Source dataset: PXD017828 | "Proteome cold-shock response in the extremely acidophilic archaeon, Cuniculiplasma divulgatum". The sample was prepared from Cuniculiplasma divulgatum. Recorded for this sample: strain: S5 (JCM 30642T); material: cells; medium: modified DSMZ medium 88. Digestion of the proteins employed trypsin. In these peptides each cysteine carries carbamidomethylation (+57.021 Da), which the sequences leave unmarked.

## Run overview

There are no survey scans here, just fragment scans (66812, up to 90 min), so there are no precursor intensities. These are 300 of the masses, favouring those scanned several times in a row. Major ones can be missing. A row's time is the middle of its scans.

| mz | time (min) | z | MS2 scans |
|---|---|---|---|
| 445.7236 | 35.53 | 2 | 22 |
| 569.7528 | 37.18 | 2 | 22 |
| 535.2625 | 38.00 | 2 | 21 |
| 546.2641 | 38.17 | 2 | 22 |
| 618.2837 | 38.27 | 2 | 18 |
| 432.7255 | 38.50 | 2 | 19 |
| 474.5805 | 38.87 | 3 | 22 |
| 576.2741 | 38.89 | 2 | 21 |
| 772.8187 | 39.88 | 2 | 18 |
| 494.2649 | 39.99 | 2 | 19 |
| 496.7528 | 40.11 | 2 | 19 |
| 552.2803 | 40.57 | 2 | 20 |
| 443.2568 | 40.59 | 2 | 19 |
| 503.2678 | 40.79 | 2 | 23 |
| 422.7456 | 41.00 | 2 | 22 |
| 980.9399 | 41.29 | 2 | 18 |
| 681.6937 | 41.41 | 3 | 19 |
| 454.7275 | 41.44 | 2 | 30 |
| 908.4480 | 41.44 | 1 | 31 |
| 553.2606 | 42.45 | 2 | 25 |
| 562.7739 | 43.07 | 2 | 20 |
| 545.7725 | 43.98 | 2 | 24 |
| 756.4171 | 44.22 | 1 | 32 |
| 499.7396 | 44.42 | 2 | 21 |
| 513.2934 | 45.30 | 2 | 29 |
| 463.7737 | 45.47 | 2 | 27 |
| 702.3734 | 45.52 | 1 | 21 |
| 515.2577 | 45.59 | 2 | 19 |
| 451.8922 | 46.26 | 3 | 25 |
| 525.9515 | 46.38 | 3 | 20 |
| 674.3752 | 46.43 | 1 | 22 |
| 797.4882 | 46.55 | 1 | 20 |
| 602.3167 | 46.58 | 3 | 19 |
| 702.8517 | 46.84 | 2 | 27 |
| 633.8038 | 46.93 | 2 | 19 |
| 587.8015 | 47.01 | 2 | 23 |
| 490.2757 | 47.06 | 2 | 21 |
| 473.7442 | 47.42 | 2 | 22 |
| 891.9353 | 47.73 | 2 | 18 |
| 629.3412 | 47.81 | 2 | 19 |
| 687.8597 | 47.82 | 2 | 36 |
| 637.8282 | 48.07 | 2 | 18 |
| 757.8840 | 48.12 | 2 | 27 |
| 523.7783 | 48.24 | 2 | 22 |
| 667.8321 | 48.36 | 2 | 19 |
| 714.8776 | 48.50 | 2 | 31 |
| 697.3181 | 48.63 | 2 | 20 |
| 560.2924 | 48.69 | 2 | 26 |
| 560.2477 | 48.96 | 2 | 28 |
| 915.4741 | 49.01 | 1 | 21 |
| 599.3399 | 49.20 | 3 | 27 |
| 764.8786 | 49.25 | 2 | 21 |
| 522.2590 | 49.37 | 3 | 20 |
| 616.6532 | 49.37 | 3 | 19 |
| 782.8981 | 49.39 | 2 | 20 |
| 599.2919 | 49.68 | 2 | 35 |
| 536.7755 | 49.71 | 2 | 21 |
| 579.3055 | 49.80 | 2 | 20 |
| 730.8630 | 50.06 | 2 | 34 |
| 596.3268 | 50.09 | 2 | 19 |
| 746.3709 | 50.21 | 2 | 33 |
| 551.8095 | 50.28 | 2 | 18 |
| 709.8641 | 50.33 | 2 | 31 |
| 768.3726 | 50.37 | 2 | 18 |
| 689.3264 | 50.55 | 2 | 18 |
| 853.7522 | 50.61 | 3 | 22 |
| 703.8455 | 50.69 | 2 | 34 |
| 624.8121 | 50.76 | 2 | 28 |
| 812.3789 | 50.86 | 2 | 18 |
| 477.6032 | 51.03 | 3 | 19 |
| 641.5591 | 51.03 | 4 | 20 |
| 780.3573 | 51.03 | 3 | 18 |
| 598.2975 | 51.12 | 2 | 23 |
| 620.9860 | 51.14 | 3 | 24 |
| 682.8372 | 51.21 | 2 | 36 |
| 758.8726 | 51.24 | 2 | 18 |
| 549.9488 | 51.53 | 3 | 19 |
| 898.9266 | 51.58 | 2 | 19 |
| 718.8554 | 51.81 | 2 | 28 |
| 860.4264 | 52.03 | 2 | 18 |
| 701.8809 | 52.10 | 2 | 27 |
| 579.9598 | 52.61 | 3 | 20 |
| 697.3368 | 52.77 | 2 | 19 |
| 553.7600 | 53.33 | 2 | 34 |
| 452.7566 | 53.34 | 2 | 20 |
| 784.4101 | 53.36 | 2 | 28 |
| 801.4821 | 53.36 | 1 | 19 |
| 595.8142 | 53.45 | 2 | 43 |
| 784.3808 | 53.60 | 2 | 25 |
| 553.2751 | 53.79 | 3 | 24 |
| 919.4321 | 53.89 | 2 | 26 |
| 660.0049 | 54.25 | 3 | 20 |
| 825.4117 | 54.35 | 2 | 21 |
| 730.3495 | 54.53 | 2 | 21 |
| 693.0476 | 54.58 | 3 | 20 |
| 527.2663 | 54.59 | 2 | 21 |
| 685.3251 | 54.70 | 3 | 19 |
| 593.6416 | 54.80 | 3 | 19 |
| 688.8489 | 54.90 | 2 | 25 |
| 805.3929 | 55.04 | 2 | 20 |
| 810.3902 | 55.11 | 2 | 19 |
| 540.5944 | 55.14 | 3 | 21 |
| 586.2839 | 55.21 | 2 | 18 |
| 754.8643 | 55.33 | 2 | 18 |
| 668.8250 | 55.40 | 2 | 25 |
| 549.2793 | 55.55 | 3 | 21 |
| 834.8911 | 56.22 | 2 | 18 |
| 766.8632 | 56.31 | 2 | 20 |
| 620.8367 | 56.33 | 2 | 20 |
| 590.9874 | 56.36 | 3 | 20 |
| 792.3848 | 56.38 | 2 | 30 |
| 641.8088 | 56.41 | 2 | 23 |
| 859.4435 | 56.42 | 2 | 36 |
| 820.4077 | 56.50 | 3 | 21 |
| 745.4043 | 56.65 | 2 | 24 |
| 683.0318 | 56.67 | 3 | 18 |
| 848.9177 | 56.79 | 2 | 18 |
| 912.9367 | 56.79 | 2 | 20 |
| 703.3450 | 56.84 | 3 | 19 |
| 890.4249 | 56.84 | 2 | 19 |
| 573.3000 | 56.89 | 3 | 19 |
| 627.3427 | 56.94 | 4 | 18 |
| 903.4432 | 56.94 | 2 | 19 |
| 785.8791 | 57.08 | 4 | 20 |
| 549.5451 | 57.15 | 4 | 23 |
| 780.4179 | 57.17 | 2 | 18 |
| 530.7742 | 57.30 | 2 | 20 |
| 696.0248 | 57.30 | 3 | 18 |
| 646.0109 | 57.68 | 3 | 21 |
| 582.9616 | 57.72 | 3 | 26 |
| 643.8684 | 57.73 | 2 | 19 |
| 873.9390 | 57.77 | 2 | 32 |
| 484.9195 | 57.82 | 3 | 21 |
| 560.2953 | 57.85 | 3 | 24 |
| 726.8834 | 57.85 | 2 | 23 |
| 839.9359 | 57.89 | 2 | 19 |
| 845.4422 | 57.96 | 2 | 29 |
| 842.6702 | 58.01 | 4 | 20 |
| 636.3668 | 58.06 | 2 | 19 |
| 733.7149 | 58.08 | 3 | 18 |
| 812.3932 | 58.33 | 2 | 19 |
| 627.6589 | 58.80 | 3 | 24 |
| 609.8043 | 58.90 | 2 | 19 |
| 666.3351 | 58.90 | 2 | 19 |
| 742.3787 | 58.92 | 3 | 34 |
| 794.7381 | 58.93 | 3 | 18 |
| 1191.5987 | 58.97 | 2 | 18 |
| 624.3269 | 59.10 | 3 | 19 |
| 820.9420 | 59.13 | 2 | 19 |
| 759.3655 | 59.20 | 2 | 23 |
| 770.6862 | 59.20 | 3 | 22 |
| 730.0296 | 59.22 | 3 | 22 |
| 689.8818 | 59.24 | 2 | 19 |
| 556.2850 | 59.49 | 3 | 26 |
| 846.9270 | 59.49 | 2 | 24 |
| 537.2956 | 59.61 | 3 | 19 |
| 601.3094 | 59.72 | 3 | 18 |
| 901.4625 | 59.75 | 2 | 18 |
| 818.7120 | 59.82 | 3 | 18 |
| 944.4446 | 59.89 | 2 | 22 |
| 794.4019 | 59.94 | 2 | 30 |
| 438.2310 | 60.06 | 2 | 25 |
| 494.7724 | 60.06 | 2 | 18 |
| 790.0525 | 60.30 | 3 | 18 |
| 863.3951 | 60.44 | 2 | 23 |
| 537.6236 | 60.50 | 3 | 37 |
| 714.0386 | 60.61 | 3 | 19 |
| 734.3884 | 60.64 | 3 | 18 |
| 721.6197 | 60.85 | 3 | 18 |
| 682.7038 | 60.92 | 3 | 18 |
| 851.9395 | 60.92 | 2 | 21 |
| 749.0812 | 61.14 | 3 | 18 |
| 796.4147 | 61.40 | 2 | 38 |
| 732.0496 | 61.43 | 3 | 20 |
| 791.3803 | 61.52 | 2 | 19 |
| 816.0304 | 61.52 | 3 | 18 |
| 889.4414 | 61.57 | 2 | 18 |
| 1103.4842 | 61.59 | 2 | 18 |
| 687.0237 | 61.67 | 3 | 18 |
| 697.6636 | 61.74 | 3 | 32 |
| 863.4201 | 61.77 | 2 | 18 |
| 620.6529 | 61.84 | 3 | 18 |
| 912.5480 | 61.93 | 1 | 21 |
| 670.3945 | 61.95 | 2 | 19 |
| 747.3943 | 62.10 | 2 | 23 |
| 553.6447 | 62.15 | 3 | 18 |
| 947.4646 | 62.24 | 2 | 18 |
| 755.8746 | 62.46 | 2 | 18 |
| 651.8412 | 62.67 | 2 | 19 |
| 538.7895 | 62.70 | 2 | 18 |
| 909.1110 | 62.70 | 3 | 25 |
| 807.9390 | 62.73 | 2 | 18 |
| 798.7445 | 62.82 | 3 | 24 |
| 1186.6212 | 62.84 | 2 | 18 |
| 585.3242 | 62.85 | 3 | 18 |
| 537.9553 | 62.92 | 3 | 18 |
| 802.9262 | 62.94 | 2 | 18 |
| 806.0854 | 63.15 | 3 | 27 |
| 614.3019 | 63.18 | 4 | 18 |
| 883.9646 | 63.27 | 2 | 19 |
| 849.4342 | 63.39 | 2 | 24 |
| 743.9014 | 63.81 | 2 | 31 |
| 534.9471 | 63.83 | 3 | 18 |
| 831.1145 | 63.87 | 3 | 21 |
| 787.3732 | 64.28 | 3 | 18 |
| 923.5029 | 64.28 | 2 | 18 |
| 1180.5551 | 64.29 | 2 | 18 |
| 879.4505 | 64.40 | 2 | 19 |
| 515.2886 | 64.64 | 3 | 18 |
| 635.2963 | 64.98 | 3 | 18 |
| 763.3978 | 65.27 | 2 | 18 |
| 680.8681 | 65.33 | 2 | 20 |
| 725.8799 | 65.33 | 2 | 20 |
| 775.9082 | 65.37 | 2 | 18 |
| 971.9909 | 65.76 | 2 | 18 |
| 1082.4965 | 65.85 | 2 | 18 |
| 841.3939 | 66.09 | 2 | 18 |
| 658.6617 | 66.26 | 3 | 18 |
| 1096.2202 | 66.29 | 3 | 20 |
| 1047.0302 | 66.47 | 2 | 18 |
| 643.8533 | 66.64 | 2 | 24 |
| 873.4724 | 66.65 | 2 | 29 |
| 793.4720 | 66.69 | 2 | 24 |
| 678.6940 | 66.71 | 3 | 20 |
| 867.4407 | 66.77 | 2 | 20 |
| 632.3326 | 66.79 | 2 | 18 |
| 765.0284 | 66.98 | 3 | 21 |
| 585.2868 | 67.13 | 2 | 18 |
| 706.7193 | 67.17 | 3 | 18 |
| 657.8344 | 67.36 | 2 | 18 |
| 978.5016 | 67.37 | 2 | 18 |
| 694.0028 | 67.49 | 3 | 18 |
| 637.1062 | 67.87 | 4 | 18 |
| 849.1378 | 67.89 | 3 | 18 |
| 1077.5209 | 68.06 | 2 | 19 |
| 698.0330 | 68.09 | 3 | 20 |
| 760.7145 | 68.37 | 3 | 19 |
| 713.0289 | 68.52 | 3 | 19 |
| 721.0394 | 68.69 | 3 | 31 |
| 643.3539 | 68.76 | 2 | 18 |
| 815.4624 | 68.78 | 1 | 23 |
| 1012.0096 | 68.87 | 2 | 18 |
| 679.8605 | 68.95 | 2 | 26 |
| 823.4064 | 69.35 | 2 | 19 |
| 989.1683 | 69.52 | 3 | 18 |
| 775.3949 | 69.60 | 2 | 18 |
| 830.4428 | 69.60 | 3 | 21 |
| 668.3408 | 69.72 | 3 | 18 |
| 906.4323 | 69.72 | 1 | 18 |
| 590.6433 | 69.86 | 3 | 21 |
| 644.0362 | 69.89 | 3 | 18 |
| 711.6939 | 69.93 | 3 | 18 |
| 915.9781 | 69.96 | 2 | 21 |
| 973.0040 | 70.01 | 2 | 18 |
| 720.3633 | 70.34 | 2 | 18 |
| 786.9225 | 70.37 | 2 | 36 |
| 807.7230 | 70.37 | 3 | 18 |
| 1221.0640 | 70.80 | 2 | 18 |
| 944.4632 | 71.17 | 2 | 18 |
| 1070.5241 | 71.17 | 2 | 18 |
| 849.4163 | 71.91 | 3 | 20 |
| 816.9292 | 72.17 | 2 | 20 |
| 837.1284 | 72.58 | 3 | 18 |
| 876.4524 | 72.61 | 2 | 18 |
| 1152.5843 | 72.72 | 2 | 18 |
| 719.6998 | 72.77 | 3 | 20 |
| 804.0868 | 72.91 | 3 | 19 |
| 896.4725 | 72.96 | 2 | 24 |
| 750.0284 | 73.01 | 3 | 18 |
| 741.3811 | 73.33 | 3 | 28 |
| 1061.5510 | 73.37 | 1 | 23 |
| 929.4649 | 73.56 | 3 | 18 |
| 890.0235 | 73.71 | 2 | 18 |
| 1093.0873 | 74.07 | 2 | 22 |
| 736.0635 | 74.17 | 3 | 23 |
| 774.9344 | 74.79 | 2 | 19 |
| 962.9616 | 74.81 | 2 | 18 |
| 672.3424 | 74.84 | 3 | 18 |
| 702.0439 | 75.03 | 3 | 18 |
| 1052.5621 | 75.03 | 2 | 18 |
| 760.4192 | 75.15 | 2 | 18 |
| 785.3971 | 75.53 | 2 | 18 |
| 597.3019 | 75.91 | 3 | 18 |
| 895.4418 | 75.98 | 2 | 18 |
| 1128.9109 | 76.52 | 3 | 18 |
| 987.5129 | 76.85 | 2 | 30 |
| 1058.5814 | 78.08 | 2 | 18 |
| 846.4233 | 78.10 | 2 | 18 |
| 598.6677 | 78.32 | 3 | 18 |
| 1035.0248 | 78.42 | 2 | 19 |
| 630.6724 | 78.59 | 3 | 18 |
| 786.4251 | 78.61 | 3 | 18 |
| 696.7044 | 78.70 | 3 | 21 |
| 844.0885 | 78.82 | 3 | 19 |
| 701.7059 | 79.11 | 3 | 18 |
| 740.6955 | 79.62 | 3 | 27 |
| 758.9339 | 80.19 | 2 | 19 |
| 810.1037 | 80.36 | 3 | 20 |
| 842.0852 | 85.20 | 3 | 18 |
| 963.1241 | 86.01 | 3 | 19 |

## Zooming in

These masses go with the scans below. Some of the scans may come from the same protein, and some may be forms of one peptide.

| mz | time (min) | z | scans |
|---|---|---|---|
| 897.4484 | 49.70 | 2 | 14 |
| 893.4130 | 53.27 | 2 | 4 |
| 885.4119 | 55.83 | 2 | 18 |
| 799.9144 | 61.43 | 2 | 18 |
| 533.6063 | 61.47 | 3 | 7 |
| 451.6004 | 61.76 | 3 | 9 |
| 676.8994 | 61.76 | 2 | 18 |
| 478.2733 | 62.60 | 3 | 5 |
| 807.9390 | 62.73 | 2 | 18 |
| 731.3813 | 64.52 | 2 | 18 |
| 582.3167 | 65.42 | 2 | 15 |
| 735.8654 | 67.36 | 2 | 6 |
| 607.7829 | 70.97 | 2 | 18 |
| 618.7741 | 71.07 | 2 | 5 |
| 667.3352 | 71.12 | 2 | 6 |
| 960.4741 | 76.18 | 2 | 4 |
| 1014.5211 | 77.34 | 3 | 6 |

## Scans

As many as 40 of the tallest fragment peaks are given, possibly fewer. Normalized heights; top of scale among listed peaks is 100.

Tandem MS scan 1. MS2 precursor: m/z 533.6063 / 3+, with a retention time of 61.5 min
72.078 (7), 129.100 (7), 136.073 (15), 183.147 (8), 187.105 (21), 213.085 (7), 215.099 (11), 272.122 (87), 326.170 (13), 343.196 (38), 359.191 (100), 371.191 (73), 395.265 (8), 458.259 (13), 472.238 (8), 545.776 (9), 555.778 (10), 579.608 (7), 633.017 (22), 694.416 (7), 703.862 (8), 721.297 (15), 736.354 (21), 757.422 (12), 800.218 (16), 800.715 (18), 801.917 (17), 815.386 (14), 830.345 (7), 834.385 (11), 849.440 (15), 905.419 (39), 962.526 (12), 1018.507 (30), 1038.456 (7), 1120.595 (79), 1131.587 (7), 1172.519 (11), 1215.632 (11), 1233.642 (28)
ID: DVGVPIIALCDANNK - 0.90
Source protein: Small ribosomal subunit protein uS2 (rps2, A0A1N5TBS9)
Assignments:
721.30,y6
834.39,y7
905.42,y8
1018.51,y9
1131.59,y10
215.10,b2
272.12,b3
371.19,b4
694.42,b7
187.11,a2
343.20,a4
395.27,int PIIA

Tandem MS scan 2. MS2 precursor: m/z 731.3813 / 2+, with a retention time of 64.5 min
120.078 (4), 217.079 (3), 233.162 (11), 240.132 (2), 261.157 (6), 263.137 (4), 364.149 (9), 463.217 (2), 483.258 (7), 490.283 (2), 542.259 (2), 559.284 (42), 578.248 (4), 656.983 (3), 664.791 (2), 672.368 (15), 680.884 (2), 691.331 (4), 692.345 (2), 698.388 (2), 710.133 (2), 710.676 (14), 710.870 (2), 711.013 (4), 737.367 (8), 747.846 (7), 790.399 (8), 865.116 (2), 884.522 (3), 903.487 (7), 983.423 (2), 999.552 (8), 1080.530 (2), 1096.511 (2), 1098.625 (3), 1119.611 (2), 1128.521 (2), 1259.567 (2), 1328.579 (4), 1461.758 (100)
ID: TDFVDLVIPSNNK - 0.99
Source protein: Small ribosomal subunit protein uS2 (rps2, A0A1N5TBS9)
Assignments:
261.16,y2
559.28,y5
672.37,y6
884.52,y8
999.55,y9
1098.63,y10
217.08,b2
364.15,b3
463.22,b4
578.25,b5
691.33,b6
790.40,b7
903.49,b8
542.26,y5-17
1461.76,precursor

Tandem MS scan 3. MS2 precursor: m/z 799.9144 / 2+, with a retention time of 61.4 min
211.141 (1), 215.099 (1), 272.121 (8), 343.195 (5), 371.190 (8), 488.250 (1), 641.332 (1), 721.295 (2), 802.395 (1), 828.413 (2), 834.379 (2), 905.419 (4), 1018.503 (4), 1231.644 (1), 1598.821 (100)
The same neutral mass as scan 1, at another charge and at about the same time. Shared peaks include scan 1's b2, b3, b4, y6, y7, y8 and y9.
ID: DVGVPIIALCDANNK - 0.99
Source protein: Small ribosomal subunit protein uS2 (rps2, A0A1N5TBS9)
Assignments:
721.30,y6
834.38,y7
905.42,y8
1018.50,y9
215.10,b2
272.12,b3
371.19,b4
343.20,a4
1598.82,precursor

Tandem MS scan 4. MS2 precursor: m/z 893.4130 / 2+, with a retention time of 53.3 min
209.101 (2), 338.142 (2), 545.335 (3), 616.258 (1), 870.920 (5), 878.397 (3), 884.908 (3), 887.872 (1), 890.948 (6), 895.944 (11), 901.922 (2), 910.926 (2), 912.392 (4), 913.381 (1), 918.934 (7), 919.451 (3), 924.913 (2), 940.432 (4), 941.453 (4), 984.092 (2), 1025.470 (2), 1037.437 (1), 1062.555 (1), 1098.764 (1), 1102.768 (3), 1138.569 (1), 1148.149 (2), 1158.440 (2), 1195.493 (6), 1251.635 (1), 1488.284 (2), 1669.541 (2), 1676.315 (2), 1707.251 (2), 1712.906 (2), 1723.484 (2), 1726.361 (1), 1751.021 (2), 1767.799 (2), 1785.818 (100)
ID: M[+15.9949]EEELLISEEEYQK - 0.90
Source protein: Small ribosomal subunit protein uS2 (rps2, A0A1N5TBS9)
Assignments:
912.39,y7
1025.47,y8
1138.57,y9
1251.64,y10
884.91,precursor-17(2+)
1785.82,precursor

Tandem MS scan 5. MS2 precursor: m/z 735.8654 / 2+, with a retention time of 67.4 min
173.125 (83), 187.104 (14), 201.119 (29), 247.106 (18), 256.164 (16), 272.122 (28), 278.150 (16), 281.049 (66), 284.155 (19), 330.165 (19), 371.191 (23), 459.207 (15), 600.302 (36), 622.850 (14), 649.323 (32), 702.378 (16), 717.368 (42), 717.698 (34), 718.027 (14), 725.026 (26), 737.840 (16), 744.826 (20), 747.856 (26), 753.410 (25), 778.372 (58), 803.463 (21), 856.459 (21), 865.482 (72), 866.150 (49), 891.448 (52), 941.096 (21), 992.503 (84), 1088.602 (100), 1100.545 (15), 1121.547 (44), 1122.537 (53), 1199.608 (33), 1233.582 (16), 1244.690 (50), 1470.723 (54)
ID: DVGVPIIALCDANN - 0.30
Source protein: Small ribosomal subunit protein uS2 (rps2, A0A1N5TBS9), if the peptide is right
Assignments:
247.11,y2
1100.55,y10
1199.61,y11
272.12,b3
371.19,b4
187.10,a2
1470.72,precursor

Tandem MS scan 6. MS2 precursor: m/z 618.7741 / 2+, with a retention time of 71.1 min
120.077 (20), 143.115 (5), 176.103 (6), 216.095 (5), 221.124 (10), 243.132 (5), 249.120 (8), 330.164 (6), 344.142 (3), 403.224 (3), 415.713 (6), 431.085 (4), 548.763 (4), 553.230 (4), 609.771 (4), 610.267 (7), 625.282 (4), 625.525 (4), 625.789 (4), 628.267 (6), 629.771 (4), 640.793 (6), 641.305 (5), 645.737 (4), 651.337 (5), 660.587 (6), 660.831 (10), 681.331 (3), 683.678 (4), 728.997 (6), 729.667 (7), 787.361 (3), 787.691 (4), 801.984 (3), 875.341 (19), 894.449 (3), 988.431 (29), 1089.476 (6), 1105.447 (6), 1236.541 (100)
ID: FTIDDFESQI with a sodium ion in place of a proton (+21.982 Da); the site is not settled - 0.40
Source protein: Small ribosomal subunit protein uS2 (rps2, A0A1N5TBS9), if the peptide is right
Assignments:
875.34,y7
988.43,y8
1089.48,y9
249.12,b2
1105.45,b9
243.13,y2-17
330.16,y3-17
221.12,a2
609.77,precursor-18(2+)
610.27,precursor-17(2+)
1236.54,precursor

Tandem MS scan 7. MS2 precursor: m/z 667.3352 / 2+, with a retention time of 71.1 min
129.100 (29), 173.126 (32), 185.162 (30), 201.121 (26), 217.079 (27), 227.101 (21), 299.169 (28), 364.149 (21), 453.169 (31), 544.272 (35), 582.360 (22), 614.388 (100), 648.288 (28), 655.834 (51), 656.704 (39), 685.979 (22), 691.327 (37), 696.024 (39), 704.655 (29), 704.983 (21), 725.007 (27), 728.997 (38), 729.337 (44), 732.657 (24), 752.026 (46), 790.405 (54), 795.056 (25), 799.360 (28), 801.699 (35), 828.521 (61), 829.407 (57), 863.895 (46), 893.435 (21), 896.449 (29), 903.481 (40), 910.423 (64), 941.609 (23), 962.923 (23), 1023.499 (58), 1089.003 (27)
Against scan 2, this peptide measures about 128.09 Da lighter. Recurring here: that scan's b2, b3, b6, b7 and b8. Moved by the same mass: that scan's y6 to 544.27 (y5 here).
ID: TDFVDLVIPSNN - 0.75
Source protein: Small ribosomal subunit protein uS2 (rps2, A0A1N5TBS9), if the peptide is right
Assignments:
544.27,y5
217.08,b2
364.15,b3
691.33,b6
790.41,b7
903.48,b8

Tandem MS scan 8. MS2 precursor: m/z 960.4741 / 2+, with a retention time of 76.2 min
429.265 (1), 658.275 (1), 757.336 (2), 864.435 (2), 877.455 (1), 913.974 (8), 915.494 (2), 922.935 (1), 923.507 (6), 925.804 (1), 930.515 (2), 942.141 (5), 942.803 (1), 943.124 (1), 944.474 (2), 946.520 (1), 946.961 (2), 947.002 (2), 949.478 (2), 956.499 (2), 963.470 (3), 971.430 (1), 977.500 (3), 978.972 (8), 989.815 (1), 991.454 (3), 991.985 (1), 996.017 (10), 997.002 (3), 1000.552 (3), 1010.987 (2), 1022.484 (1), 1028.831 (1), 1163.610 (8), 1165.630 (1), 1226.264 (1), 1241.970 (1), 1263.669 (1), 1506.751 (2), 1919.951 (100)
ID: DLNADEVYAPVIDMLNK - 0.90
Source protein: GNAT family N-acetyltransferase (CSP5_0839, A0A1N5UAF3)
Assignments:
1000.55,y9
1163.61,y10
1506.75,y13
658.28,b6
757.34,b7
991.45,b9
1919.95,precursor

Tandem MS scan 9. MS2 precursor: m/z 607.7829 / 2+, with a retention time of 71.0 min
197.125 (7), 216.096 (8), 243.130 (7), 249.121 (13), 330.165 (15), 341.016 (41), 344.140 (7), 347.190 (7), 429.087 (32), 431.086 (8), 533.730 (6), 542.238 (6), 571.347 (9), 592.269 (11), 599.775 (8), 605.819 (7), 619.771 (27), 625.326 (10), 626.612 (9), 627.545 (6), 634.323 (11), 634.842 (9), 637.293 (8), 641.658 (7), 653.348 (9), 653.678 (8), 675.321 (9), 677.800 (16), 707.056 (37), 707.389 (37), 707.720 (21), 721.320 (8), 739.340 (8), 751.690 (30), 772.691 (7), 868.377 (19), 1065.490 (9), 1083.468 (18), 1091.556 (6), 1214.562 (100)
ID: FTIDDFESQI - 0.99
Source protein: Small ribosomal subunit protein uS2 (rps2, A0A1N5TBS9)
Assignments:
347.19,y3
249.12,b2
592.27,b5
739.34,b6
868.38,b7
1083.47,b9
243.13,y2-17
330.17,y3-17
721.32,b6-18
1214.56,precursor

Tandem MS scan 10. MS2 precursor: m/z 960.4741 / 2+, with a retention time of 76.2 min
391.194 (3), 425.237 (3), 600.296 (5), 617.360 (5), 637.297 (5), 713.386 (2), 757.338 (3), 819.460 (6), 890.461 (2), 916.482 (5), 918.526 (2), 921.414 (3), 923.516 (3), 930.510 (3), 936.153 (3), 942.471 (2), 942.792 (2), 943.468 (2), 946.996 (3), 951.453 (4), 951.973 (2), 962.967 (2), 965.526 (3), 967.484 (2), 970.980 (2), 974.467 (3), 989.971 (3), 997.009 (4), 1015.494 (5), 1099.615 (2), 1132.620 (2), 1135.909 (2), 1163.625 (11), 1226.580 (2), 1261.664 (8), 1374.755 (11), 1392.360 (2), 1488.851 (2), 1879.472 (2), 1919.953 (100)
ID: DLNADEVYAPVIDMLNK - 0.60
Source protein: GNAT family N-acetyltransferase (CSP5_0839, A0A1N5UAF3), if the peptide is right
Assignments:
1163.63,y10
757.34,b7
951.45,precursor-18(2+)
951.97,precursor-17(2+)
1919.95,precursor

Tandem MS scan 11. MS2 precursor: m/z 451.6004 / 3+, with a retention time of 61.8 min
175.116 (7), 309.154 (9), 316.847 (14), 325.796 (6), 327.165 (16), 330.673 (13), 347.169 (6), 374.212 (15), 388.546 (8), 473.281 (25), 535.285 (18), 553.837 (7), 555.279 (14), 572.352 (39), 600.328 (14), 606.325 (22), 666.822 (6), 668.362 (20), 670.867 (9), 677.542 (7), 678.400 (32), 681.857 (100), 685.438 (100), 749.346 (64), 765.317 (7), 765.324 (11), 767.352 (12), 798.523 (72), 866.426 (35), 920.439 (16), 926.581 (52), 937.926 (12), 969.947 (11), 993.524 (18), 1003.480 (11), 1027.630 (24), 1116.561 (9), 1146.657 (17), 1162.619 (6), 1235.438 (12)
ID: IDPTQILVVAQR - 0.99
Source protein: Small ribosomal subunit protein uS2 (rps2, A0A1N5TBS9)
Assignments:
175.12,y1
374.21,y3
473.28,y4
572.35,y5
685.44,y6
798.52,y7
926.58,y8
1027.63,y9
555.28,b5
668.36,b6
553.84,y10-18(2+)
309.15,int PTQ-18
327.17,int PTQ

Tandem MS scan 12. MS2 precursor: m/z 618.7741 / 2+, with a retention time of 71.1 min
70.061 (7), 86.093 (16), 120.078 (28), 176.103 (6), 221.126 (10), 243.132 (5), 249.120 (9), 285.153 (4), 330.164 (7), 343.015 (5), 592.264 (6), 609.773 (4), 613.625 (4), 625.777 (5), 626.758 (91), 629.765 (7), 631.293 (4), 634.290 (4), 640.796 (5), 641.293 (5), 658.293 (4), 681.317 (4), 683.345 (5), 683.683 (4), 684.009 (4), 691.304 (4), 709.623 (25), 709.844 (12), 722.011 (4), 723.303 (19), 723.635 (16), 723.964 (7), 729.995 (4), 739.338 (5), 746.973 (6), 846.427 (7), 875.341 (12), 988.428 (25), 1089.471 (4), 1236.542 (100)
Relative to scan 9, this peptide measures about 21.98 Da heavier. Shared peaks include scan 9's b2, b5 and b6.
ID: FTIDDFESQI and a sodium ion in place of a proton (+21.982 Da), position not fixed by the fragments - 0.90
Source protein: Small ribosomal subunit protein uS2 (rps2, A0A1N5TBS9)
Assignments:
875.34,y7
988.43,y8
1089.47,y9
249.12,b2
592.26,b5
739.34,b6
243.13,y2-17
330.16,y3-17
221.13,a2
609.77,precursor-18(2+)
1236.54,precursor

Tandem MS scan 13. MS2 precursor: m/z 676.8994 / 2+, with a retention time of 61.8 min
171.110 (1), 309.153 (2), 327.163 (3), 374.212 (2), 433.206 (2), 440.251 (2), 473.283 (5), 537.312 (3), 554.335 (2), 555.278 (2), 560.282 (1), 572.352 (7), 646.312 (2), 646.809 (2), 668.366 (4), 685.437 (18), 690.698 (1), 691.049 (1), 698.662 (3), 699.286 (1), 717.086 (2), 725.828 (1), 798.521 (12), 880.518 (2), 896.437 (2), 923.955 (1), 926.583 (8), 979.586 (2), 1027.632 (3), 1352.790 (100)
Same neutral mass as scan 11, at another charge and at about the same time. The peaks in common include that scan's b6, y3, y4, y5, y6, y7, y8 and y9.
ID: IDPTQILVVAQR - 0.99
Source protein: Small ribosomal subunit protein uS2 (rps2, A0A1N5TBS9)
Assignments:
374.21,y3
473.28,y4
572.35,y5
685.44,y6
798.52,y7
926.58,y8
1027.63,y9
555.28,b5
668.37,b6
880.52,b8
979.59,b9
554.34,y10-17(2+)
1352.79,precursor
440.25,int PTQI

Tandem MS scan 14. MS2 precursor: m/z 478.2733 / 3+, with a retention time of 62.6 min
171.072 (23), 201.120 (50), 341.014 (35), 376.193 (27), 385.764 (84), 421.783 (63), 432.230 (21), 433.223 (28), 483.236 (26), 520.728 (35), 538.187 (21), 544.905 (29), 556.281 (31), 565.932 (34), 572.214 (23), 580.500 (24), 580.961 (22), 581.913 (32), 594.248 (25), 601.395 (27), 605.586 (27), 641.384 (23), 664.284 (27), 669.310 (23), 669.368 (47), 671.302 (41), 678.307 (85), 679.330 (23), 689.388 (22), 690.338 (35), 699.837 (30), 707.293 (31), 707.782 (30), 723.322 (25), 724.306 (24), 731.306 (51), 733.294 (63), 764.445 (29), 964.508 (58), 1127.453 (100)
ID: IRNDGLYLLDLK - 0.90
Source protein: Small ribosomal subunit protein uS2 (rps2, A0A1N5TBS9)
Assignments:
601.40,y5
764.45,y6
556.28,b5
669.37,b6

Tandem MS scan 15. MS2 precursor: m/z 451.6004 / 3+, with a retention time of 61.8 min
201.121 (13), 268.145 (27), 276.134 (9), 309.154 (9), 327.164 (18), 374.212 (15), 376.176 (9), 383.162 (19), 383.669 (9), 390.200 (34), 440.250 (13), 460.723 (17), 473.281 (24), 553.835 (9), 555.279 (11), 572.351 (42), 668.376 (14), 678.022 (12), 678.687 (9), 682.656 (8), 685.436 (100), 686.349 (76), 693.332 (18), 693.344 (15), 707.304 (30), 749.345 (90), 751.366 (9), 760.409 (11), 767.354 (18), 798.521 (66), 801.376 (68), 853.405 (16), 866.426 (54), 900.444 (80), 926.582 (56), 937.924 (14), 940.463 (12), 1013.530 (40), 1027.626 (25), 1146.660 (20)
The same precursor as scan 11 and at about the same time. Shared peaks include that scan's b5, y3, y4, y5, y6, y7, y8 and y9.
ID: IDPTQILVVAQR - 0.99
Source protein: Small ribosomal subunit protein uS2 (rps2, A0A1N5TBS9)
Assignments:
374.21,y3
473.28,y4
572.35,y5
685.44,y6
798.52,y7
926.58,y8
1027.63,y9
555.28,b5
553.84,y10-18(2+)
201.12,a2
309.15,int PTQ-18
327.16,int PTQ
440.25,int PTQI

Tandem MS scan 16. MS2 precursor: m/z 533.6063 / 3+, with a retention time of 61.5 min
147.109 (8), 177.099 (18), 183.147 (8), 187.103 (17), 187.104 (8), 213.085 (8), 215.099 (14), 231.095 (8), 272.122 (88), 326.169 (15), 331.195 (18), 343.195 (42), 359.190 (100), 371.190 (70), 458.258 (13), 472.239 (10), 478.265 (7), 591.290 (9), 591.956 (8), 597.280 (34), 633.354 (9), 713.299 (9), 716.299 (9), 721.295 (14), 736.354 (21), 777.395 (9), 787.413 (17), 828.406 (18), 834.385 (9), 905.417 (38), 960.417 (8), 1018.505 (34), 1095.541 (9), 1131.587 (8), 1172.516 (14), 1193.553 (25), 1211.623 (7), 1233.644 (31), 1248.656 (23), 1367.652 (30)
Same precursor as scan 1 and at about the same time. The peaks in common include scan 1's b2, b3, b4, y6, y7, y8, y9 and y10.
ID: DVGVPIIALCDANNK - 0.90
Source protein: Small ribosomal subunit protein uS2 (rps2, A0A1N5TBS9)
Assignments:
721.30,y6
834.39,y7
905.42,y8
1018.51,y9
1131.59,y10
215.10,b2
272.12,b3
371.19,b4
1211.62,y11-17
187.10,a2
343.20,a4

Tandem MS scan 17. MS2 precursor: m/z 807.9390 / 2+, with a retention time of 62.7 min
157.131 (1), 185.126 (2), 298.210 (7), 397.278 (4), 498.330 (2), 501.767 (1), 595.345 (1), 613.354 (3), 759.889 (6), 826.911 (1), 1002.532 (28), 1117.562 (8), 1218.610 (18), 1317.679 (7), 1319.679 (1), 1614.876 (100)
ID: AIIVTDPLADTQVMK - 0.90
Source protein: Small ribosomal subunit protein uS2 (rps2, A0A1N5TBS9)
Assignments:
1002.53,y9
501.77,y9(2+)
1117.56,y10
1218.61,y11
1317.68,y12
185.13,b2
298.21,b3
397.28,b4
498.33,b5
613.35,b6
595.35,b6-18
157.13,a2
1614.88,precursor

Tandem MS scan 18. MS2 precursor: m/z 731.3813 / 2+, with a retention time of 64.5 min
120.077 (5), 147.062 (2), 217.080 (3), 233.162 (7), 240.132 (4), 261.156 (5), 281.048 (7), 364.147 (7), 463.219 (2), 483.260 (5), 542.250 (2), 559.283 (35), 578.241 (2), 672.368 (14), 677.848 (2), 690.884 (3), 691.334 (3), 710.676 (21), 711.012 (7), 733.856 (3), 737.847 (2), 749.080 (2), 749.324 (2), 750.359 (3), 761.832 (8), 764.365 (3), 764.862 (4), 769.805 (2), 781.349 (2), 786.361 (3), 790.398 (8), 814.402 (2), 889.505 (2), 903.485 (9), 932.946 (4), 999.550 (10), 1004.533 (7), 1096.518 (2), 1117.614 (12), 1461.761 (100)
Same precursor as scan 2 and at about the same time. Shared peaks include scan 2's b5, b6, b7, b8, y2, y5, y6 and y9.
ID: TDFVDLVIPSNNK - 0.99
Source protein: Small ribosomal subunit protein uS2 (rps2, A0A1N5TBS9)
Assignments:
261.16,y2
559.28,y5
672.37,y6
999.55,y9
217.08,b2
364.15,b3
463.22,b4
578.24,b5
691.33,b6
790.40,b7
903.49,b8
542.25,y5-17
1461.76,precursor

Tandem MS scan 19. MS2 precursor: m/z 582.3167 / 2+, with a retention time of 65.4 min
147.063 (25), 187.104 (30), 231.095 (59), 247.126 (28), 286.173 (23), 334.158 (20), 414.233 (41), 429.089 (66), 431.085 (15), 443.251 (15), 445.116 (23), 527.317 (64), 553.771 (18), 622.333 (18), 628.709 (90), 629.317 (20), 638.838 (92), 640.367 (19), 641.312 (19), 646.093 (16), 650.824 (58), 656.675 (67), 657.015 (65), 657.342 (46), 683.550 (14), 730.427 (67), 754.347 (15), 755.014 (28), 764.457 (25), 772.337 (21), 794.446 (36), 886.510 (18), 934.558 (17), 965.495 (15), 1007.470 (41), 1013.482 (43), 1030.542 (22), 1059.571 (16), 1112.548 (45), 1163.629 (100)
ID: NDGLYLLDLK - 0.60
Source protein: Small ribosomal subunit protein uS2 (rps2, A0A1N5TBS9), if the peptide is right
Assignments:
764.46,y6
934.56,y8
1163.63,precursor

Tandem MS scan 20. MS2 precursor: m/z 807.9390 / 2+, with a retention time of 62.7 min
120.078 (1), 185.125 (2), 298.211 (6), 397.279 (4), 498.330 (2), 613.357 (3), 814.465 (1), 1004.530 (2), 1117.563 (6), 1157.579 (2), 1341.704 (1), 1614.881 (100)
The same precursor as scan 17 and at about the same time. The peaks in common include scan 17's b2, b3, b4, b5, b6 and y10.
ID: AIIVTDPLADTQVMK - 0.90
Source protein: Small ribosomal subunit protein uS2 (rps2, A0A1N5TBS9)
Assignments:
1117.56,y10
185.13,b2
298.21,b3
397.28,b4
498.33,b5
613.36,b6
1614.88,precursor

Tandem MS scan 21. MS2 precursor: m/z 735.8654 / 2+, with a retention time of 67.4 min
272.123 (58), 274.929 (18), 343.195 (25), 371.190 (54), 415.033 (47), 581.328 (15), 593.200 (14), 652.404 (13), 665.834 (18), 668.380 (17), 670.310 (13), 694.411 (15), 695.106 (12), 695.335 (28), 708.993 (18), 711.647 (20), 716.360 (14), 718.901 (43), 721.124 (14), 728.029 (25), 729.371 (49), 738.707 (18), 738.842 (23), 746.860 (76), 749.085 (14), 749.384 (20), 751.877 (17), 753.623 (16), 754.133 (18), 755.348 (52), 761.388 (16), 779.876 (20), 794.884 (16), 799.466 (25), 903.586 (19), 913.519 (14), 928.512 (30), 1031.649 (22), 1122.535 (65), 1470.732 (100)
Relative to scan 1, the neutral mass is about 128.08 Da lighter. The peaks in common include scan 1's b3, b4 and b7.
ID: DVGVPIIALCDANN - 0.80
Source protein: Small ribosomal subunit protein uS2 (rps2, A0A1N5TBS9), if the peptide is right
Assignments:
593.20,y5
272.12,b3
371.19,b4
581.33,b6
694.41,b7
343.20,a4

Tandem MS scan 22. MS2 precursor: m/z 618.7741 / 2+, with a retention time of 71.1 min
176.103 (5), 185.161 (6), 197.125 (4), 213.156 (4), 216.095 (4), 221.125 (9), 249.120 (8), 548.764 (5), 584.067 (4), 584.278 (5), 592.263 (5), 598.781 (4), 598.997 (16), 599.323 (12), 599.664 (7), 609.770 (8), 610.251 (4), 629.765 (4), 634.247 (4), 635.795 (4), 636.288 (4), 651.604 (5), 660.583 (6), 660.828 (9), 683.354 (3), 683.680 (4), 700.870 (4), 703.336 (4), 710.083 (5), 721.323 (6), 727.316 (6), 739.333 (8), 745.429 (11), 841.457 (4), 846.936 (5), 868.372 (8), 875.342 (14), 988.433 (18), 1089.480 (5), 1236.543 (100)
The same precursor as scan 12 and at about the same time. The peaks in common include that scan's b2, b5, b6, y7, y8 and y9.
ID: FTIDDFESQI with a sodium ion in place of a proton (+21.982 Da) (unlocalised) - 0.90
Source protein: Small ribosomal subunit protein uS2 (rps2, A0A1N5TBS9)
Assignments:
875.34,y7
988.43,y8
1089.48,y9
249.12,b2
592.26,b5
739.33,b6
721.32,b6-18
221.13,a2
609.77,precursor-18(2+)
610.25,precursor-17(2+)
1236.54,precursor

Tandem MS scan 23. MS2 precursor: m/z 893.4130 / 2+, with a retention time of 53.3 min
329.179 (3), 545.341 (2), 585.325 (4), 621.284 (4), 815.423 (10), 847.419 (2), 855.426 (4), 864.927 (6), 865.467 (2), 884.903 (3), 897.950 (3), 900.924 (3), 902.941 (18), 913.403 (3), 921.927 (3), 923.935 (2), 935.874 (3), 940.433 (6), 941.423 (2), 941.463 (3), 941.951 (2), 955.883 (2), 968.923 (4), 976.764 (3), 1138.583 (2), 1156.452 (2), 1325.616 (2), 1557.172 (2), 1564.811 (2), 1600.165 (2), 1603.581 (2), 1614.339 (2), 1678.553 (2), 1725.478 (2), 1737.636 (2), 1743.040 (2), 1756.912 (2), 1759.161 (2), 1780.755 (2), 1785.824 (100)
ID: M[+15.9949]EEELLISEEEYQK - 0.60
Source protein: Small ribosomal subunit protein uS2 (rps2, A0A1N5TBS9), if the peptide is right
Assignments:
1138.58,y9
884.90,precursor-17(2+)

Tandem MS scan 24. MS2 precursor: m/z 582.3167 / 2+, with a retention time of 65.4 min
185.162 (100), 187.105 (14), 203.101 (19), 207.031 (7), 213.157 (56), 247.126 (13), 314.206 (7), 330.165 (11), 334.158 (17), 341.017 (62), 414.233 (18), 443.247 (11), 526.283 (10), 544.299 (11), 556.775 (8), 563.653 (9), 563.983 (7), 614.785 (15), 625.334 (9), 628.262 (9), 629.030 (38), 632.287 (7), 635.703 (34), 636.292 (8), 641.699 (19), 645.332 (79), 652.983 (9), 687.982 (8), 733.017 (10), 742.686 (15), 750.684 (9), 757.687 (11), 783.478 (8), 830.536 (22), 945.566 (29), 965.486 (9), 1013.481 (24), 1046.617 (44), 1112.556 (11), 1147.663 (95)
ID: NDGLYLLDLK - 0.60
Source protein: Small ribosomal subunit protein uS2 (rps2, A0A1N5TBS9), if the peptide is right
Assignments: none made

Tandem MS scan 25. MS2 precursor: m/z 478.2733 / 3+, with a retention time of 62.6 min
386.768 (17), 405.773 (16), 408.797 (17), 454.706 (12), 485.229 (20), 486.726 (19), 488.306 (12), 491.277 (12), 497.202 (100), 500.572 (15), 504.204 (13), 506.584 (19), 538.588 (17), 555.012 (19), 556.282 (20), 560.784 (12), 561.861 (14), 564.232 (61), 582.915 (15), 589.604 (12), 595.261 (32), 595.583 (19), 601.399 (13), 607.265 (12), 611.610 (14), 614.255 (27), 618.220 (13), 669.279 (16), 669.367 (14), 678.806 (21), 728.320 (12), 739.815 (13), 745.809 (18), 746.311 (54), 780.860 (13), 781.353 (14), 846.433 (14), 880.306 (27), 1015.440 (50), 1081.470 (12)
The same precursor as scan 14 and at about the same time. Recurring here: scan 14's b5, b6 and y5.
ID: IRNDGLYLLDLK - 0.90
Source protein: Small ribosomal subunit protein uS2 (rps2, A0A1N5TBS9)
Assignments:
488.31,y4
601.40,y5
556.28,b5
669.37,b6

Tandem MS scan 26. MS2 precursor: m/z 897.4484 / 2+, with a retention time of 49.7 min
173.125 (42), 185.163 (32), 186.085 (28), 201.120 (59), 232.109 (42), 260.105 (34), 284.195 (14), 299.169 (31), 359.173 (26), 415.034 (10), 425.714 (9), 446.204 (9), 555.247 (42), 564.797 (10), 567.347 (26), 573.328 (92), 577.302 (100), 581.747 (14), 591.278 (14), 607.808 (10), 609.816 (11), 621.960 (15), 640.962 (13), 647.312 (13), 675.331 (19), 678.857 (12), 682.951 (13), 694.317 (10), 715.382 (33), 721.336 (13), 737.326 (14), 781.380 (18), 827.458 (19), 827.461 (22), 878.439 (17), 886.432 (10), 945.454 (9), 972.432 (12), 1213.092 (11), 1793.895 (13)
ID: no reliable match

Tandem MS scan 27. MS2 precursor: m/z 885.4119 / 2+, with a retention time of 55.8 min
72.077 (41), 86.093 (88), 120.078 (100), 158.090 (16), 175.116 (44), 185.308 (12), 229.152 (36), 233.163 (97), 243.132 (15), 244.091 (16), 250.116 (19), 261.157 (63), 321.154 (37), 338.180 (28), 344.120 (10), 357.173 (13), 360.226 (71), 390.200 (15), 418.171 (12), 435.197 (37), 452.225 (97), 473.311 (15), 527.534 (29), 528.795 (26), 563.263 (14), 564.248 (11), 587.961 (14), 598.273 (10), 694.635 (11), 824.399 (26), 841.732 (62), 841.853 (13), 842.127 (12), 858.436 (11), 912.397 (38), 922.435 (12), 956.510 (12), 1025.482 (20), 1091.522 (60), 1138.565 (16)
Against scan 4, the neutral mass is about 16.00 Da lighter. The peaks in common include that scan's y7, y8 and y9.
ID: MEEELLISEEEYQK - 0.60
Source protein: Small ribosomal subunit protein uS2 (rps2, A0A1N5TBS9), if the peptide is right
Assignments:
912.40,y7
1025.48,y8
1138.57,y9
858.44,b7
86.09,imm L/I

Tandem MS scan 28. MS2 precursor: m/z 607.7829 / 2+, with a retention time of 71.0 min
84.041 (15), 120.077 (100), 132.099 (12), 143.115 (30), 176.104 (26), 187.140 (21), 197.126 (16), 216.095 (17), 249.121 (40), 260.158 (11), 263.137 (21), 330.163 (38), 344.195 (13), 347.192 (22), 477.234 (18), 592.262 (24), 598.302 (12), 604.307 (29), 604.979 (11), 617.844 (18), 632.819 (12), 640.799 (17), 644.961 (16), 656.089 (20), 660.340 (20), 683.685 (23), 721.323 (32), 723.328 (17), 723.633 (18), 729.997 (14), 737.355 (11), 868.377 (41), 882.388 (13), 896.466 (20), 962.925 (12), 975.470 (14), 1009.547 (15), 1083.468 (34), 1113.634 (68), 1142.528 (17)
The same precursor as scan 9 and at about the same time. Recurring here: that scan's b2, b5, b7, b9 and y3.
ID: FTIDDFESQI - 0.99
Source protein: Small ribosomal subunit protein uS2 (rps2, A0A1N5TBS9)
Assignments:
260.16,y2
347.19,y3
249.12,b2
477.23,b4
592.26,b5
868.38,b7
1083.47,b9
330.16,y3-17
344.20,b3-18
721.32,b6-18

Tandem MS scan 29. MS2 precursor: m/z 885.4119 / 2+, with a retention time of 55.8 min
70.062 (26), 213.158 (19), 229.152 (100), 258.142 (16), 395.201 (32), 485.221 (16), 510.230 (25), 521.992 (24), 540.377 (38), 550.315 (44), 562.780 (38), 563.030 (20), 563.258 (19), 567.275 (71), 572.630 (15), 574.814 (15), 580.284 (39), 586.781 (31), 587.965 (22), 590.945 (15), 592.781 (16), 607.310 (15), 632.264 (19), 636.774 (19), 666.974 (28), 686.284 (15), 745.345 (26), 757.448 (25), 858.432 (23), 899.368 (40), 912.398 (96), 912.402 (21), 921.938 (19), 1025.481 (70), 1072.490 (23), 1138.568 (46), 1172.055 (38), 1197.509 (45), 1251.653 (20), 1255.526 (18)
Against scan 4, the neutral mass is about 16.00 Da lighter. Recurring here: scan 4's y7, y8, y9 and y10.
ID: MEEELLISEEEYQK - 0.90
Source protein: Small ribosomal subunit protein uS2 (rps2, A0A1N5TBS9)
Assignments:
567.28,y4
912.40,y7
1025.48,y8
1138.57,y9
1251.65,y10
632.26,b5
745.35,b6
858.43,b7
258.14,y2-17

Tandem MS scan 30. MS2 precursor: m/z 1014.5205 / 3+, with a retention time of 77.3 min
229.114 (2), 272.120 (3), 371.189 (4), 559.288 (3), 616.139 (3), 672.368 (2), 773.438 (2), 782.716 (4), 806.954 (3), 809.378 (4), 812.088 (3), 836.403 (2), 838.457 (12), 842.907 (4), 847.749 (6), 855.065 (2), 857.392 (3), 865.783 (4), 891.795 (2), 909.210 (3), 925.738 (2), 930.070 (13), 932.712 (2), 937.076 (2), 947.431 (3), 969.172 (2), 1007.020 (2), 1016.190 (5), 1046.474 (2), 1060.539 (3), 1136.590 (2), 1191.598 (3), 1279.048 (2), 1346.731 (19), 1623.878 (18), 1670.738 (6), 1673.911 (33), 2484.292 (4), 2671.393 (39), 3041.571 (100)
ID: DVGVPIIALCDANNKTDFVDLVIPSNNK - 0.60
Source protein: Small ribosomal subunit protein uS2 (rps2, A0A1N5TBS9), if the peptide is right
Assignments:
559.29,y5
672.37,y6
2671.39,y24
272.12,b3
371.19,b4
3041.57,precursor

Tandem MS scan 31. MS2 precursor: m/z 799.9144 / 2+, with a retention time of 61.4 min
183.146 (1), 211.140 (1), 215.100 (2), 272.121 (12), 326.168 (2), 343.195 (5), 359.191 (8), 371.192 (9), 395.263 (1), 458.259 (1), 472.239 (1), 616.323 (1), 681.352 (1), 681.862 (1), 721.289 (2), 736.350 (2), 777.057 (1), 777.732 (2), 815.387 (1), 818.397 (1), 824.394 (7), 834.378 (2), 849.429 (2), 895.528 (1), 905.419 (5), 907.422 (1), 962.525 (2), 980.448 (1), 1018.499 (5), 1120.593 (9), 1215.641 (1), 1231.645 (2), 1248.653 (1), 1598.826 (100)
The same precursor as scan 3 and at about the same time. Recurring here: scan 3's b2, b3, b4, y6, y7, y8 and y9.
ID: DVGVPIIALCDANNK - 0.99
Source protein: Small ribosomal subunit protein uS2 (rps2, A0A1N5TBS9)
Assignments:
721.29,y6
834.38,y7
905.42,y8
1018.50,y9
215.10,b2
272.12,b3
371.19,b4
343.20,a4
1598.83,precursor

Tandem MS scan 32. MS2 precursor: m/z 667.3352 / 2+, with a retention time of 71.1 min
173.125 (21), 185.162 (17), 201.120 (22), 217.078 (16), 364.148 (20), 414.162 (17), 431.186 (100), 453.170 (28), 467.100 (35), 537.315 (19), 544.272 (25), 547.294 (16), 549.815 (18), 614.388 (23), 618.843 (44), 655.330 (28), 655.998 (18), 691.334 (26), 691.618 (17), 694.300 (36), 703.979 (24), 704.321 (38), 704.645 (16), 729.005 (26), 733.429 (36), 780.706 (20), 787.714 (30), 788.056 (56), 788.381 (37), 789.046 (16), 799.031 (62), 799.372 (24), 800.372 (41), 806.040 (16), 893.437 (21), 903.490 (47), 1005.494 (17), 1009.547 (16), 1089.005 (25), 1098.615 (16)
Against scan 2, this peptide measures about 128.09 Da lighter. The peaks in common include scan 2's b2, b3, b6 and b8. Moved by the same mass: that scan's y5 to 431.19 (y4 here), y6 to 544.27 (y5 here).
ID: TDFVDLVIPSNN - 0.80
Source protein: Small ribosomal subunit protein uS2 (rps2, A0A1N5TBS9), if the peptide is right
Assignments:
431.19,y4
544.27,y5
217.08,b2
364.15,b3
691.33,b6
903.49,b8
414.16,y4-17

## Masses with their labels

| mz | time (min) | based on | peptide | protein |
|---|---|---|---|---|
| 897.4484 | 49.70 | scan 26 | unlabelled | - |
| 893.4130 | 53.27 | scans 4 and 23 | M[+15.9949]EEELLISEEEYQK | rps2 |
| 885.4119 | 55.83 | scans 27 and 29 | MEEELLISEEEYQK | rps2 |
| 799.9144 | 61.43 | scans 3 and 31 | DVGVPIIALCDANNK | rps2 |
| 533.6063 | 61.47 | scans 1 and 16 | DVGVPIIALCDANNK | rps2 |
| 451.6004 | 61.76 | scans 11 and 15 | IDPTQILVVAQR | rps2 |
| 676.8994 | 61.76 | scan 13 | IDPTQILVVAQR | rps2 |
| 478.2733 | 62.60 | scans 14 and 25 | IRNDGLYLLDLK | rps2 |
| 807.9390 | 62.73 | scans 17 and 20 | AIIVTDPLADTQVMK | rps2 |
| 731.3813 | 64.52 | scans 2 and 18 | TDFVDLVIPSNNK | rps2 |
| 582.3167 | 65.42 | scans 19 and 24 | NDGLYLLDLK (uncertain) | rps2, if the peptide is right |
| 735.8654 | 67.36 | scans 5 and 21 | DVGVPIIALCDANN (uncertain) | rps2, if the peptide is right |
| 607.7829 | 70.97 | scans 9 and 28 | FTIDDFESQI | rps2 |
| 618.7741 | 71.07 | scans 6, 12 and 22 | FTIDDFESQI and a sodium ion in place of a proton (+21.982 Da), position not fixed by the fragments | rps2 |
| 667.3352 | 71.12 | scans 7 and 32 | TDFVDLVIPSNN (uncertain) | rps2, if the peptide is right |
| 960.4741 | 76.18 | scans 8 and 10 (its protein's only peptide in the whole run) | DLNADEVYAPVIDMLNK | GNAT family N-acetyltransferase (A0A1N5UAF3) (rests on one peptide) |
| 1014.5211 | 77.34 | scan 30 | DVGVPIIALCDANNKTDFVDLVIPSNNK (uncertain) | rps2, if the peptide is right |

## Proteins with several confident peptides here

- Scans 1, 2, 3, 4, 9, 11, 12, 13, 14, 15, 16, 17, 18, 20, 22, 25, 28, 29 and 31: 7 peptides of Small ribosomal subunit protein uS2 (rps2, A0A1N5TBS9). These scans cover residues 1-14, 35-46, 62-73, 114-128, 132-159 and 190-199 of its 199 residues. Scans 5, 6, 7, 19, 21, 23, 24, 27, 30 and 32 may belong here too.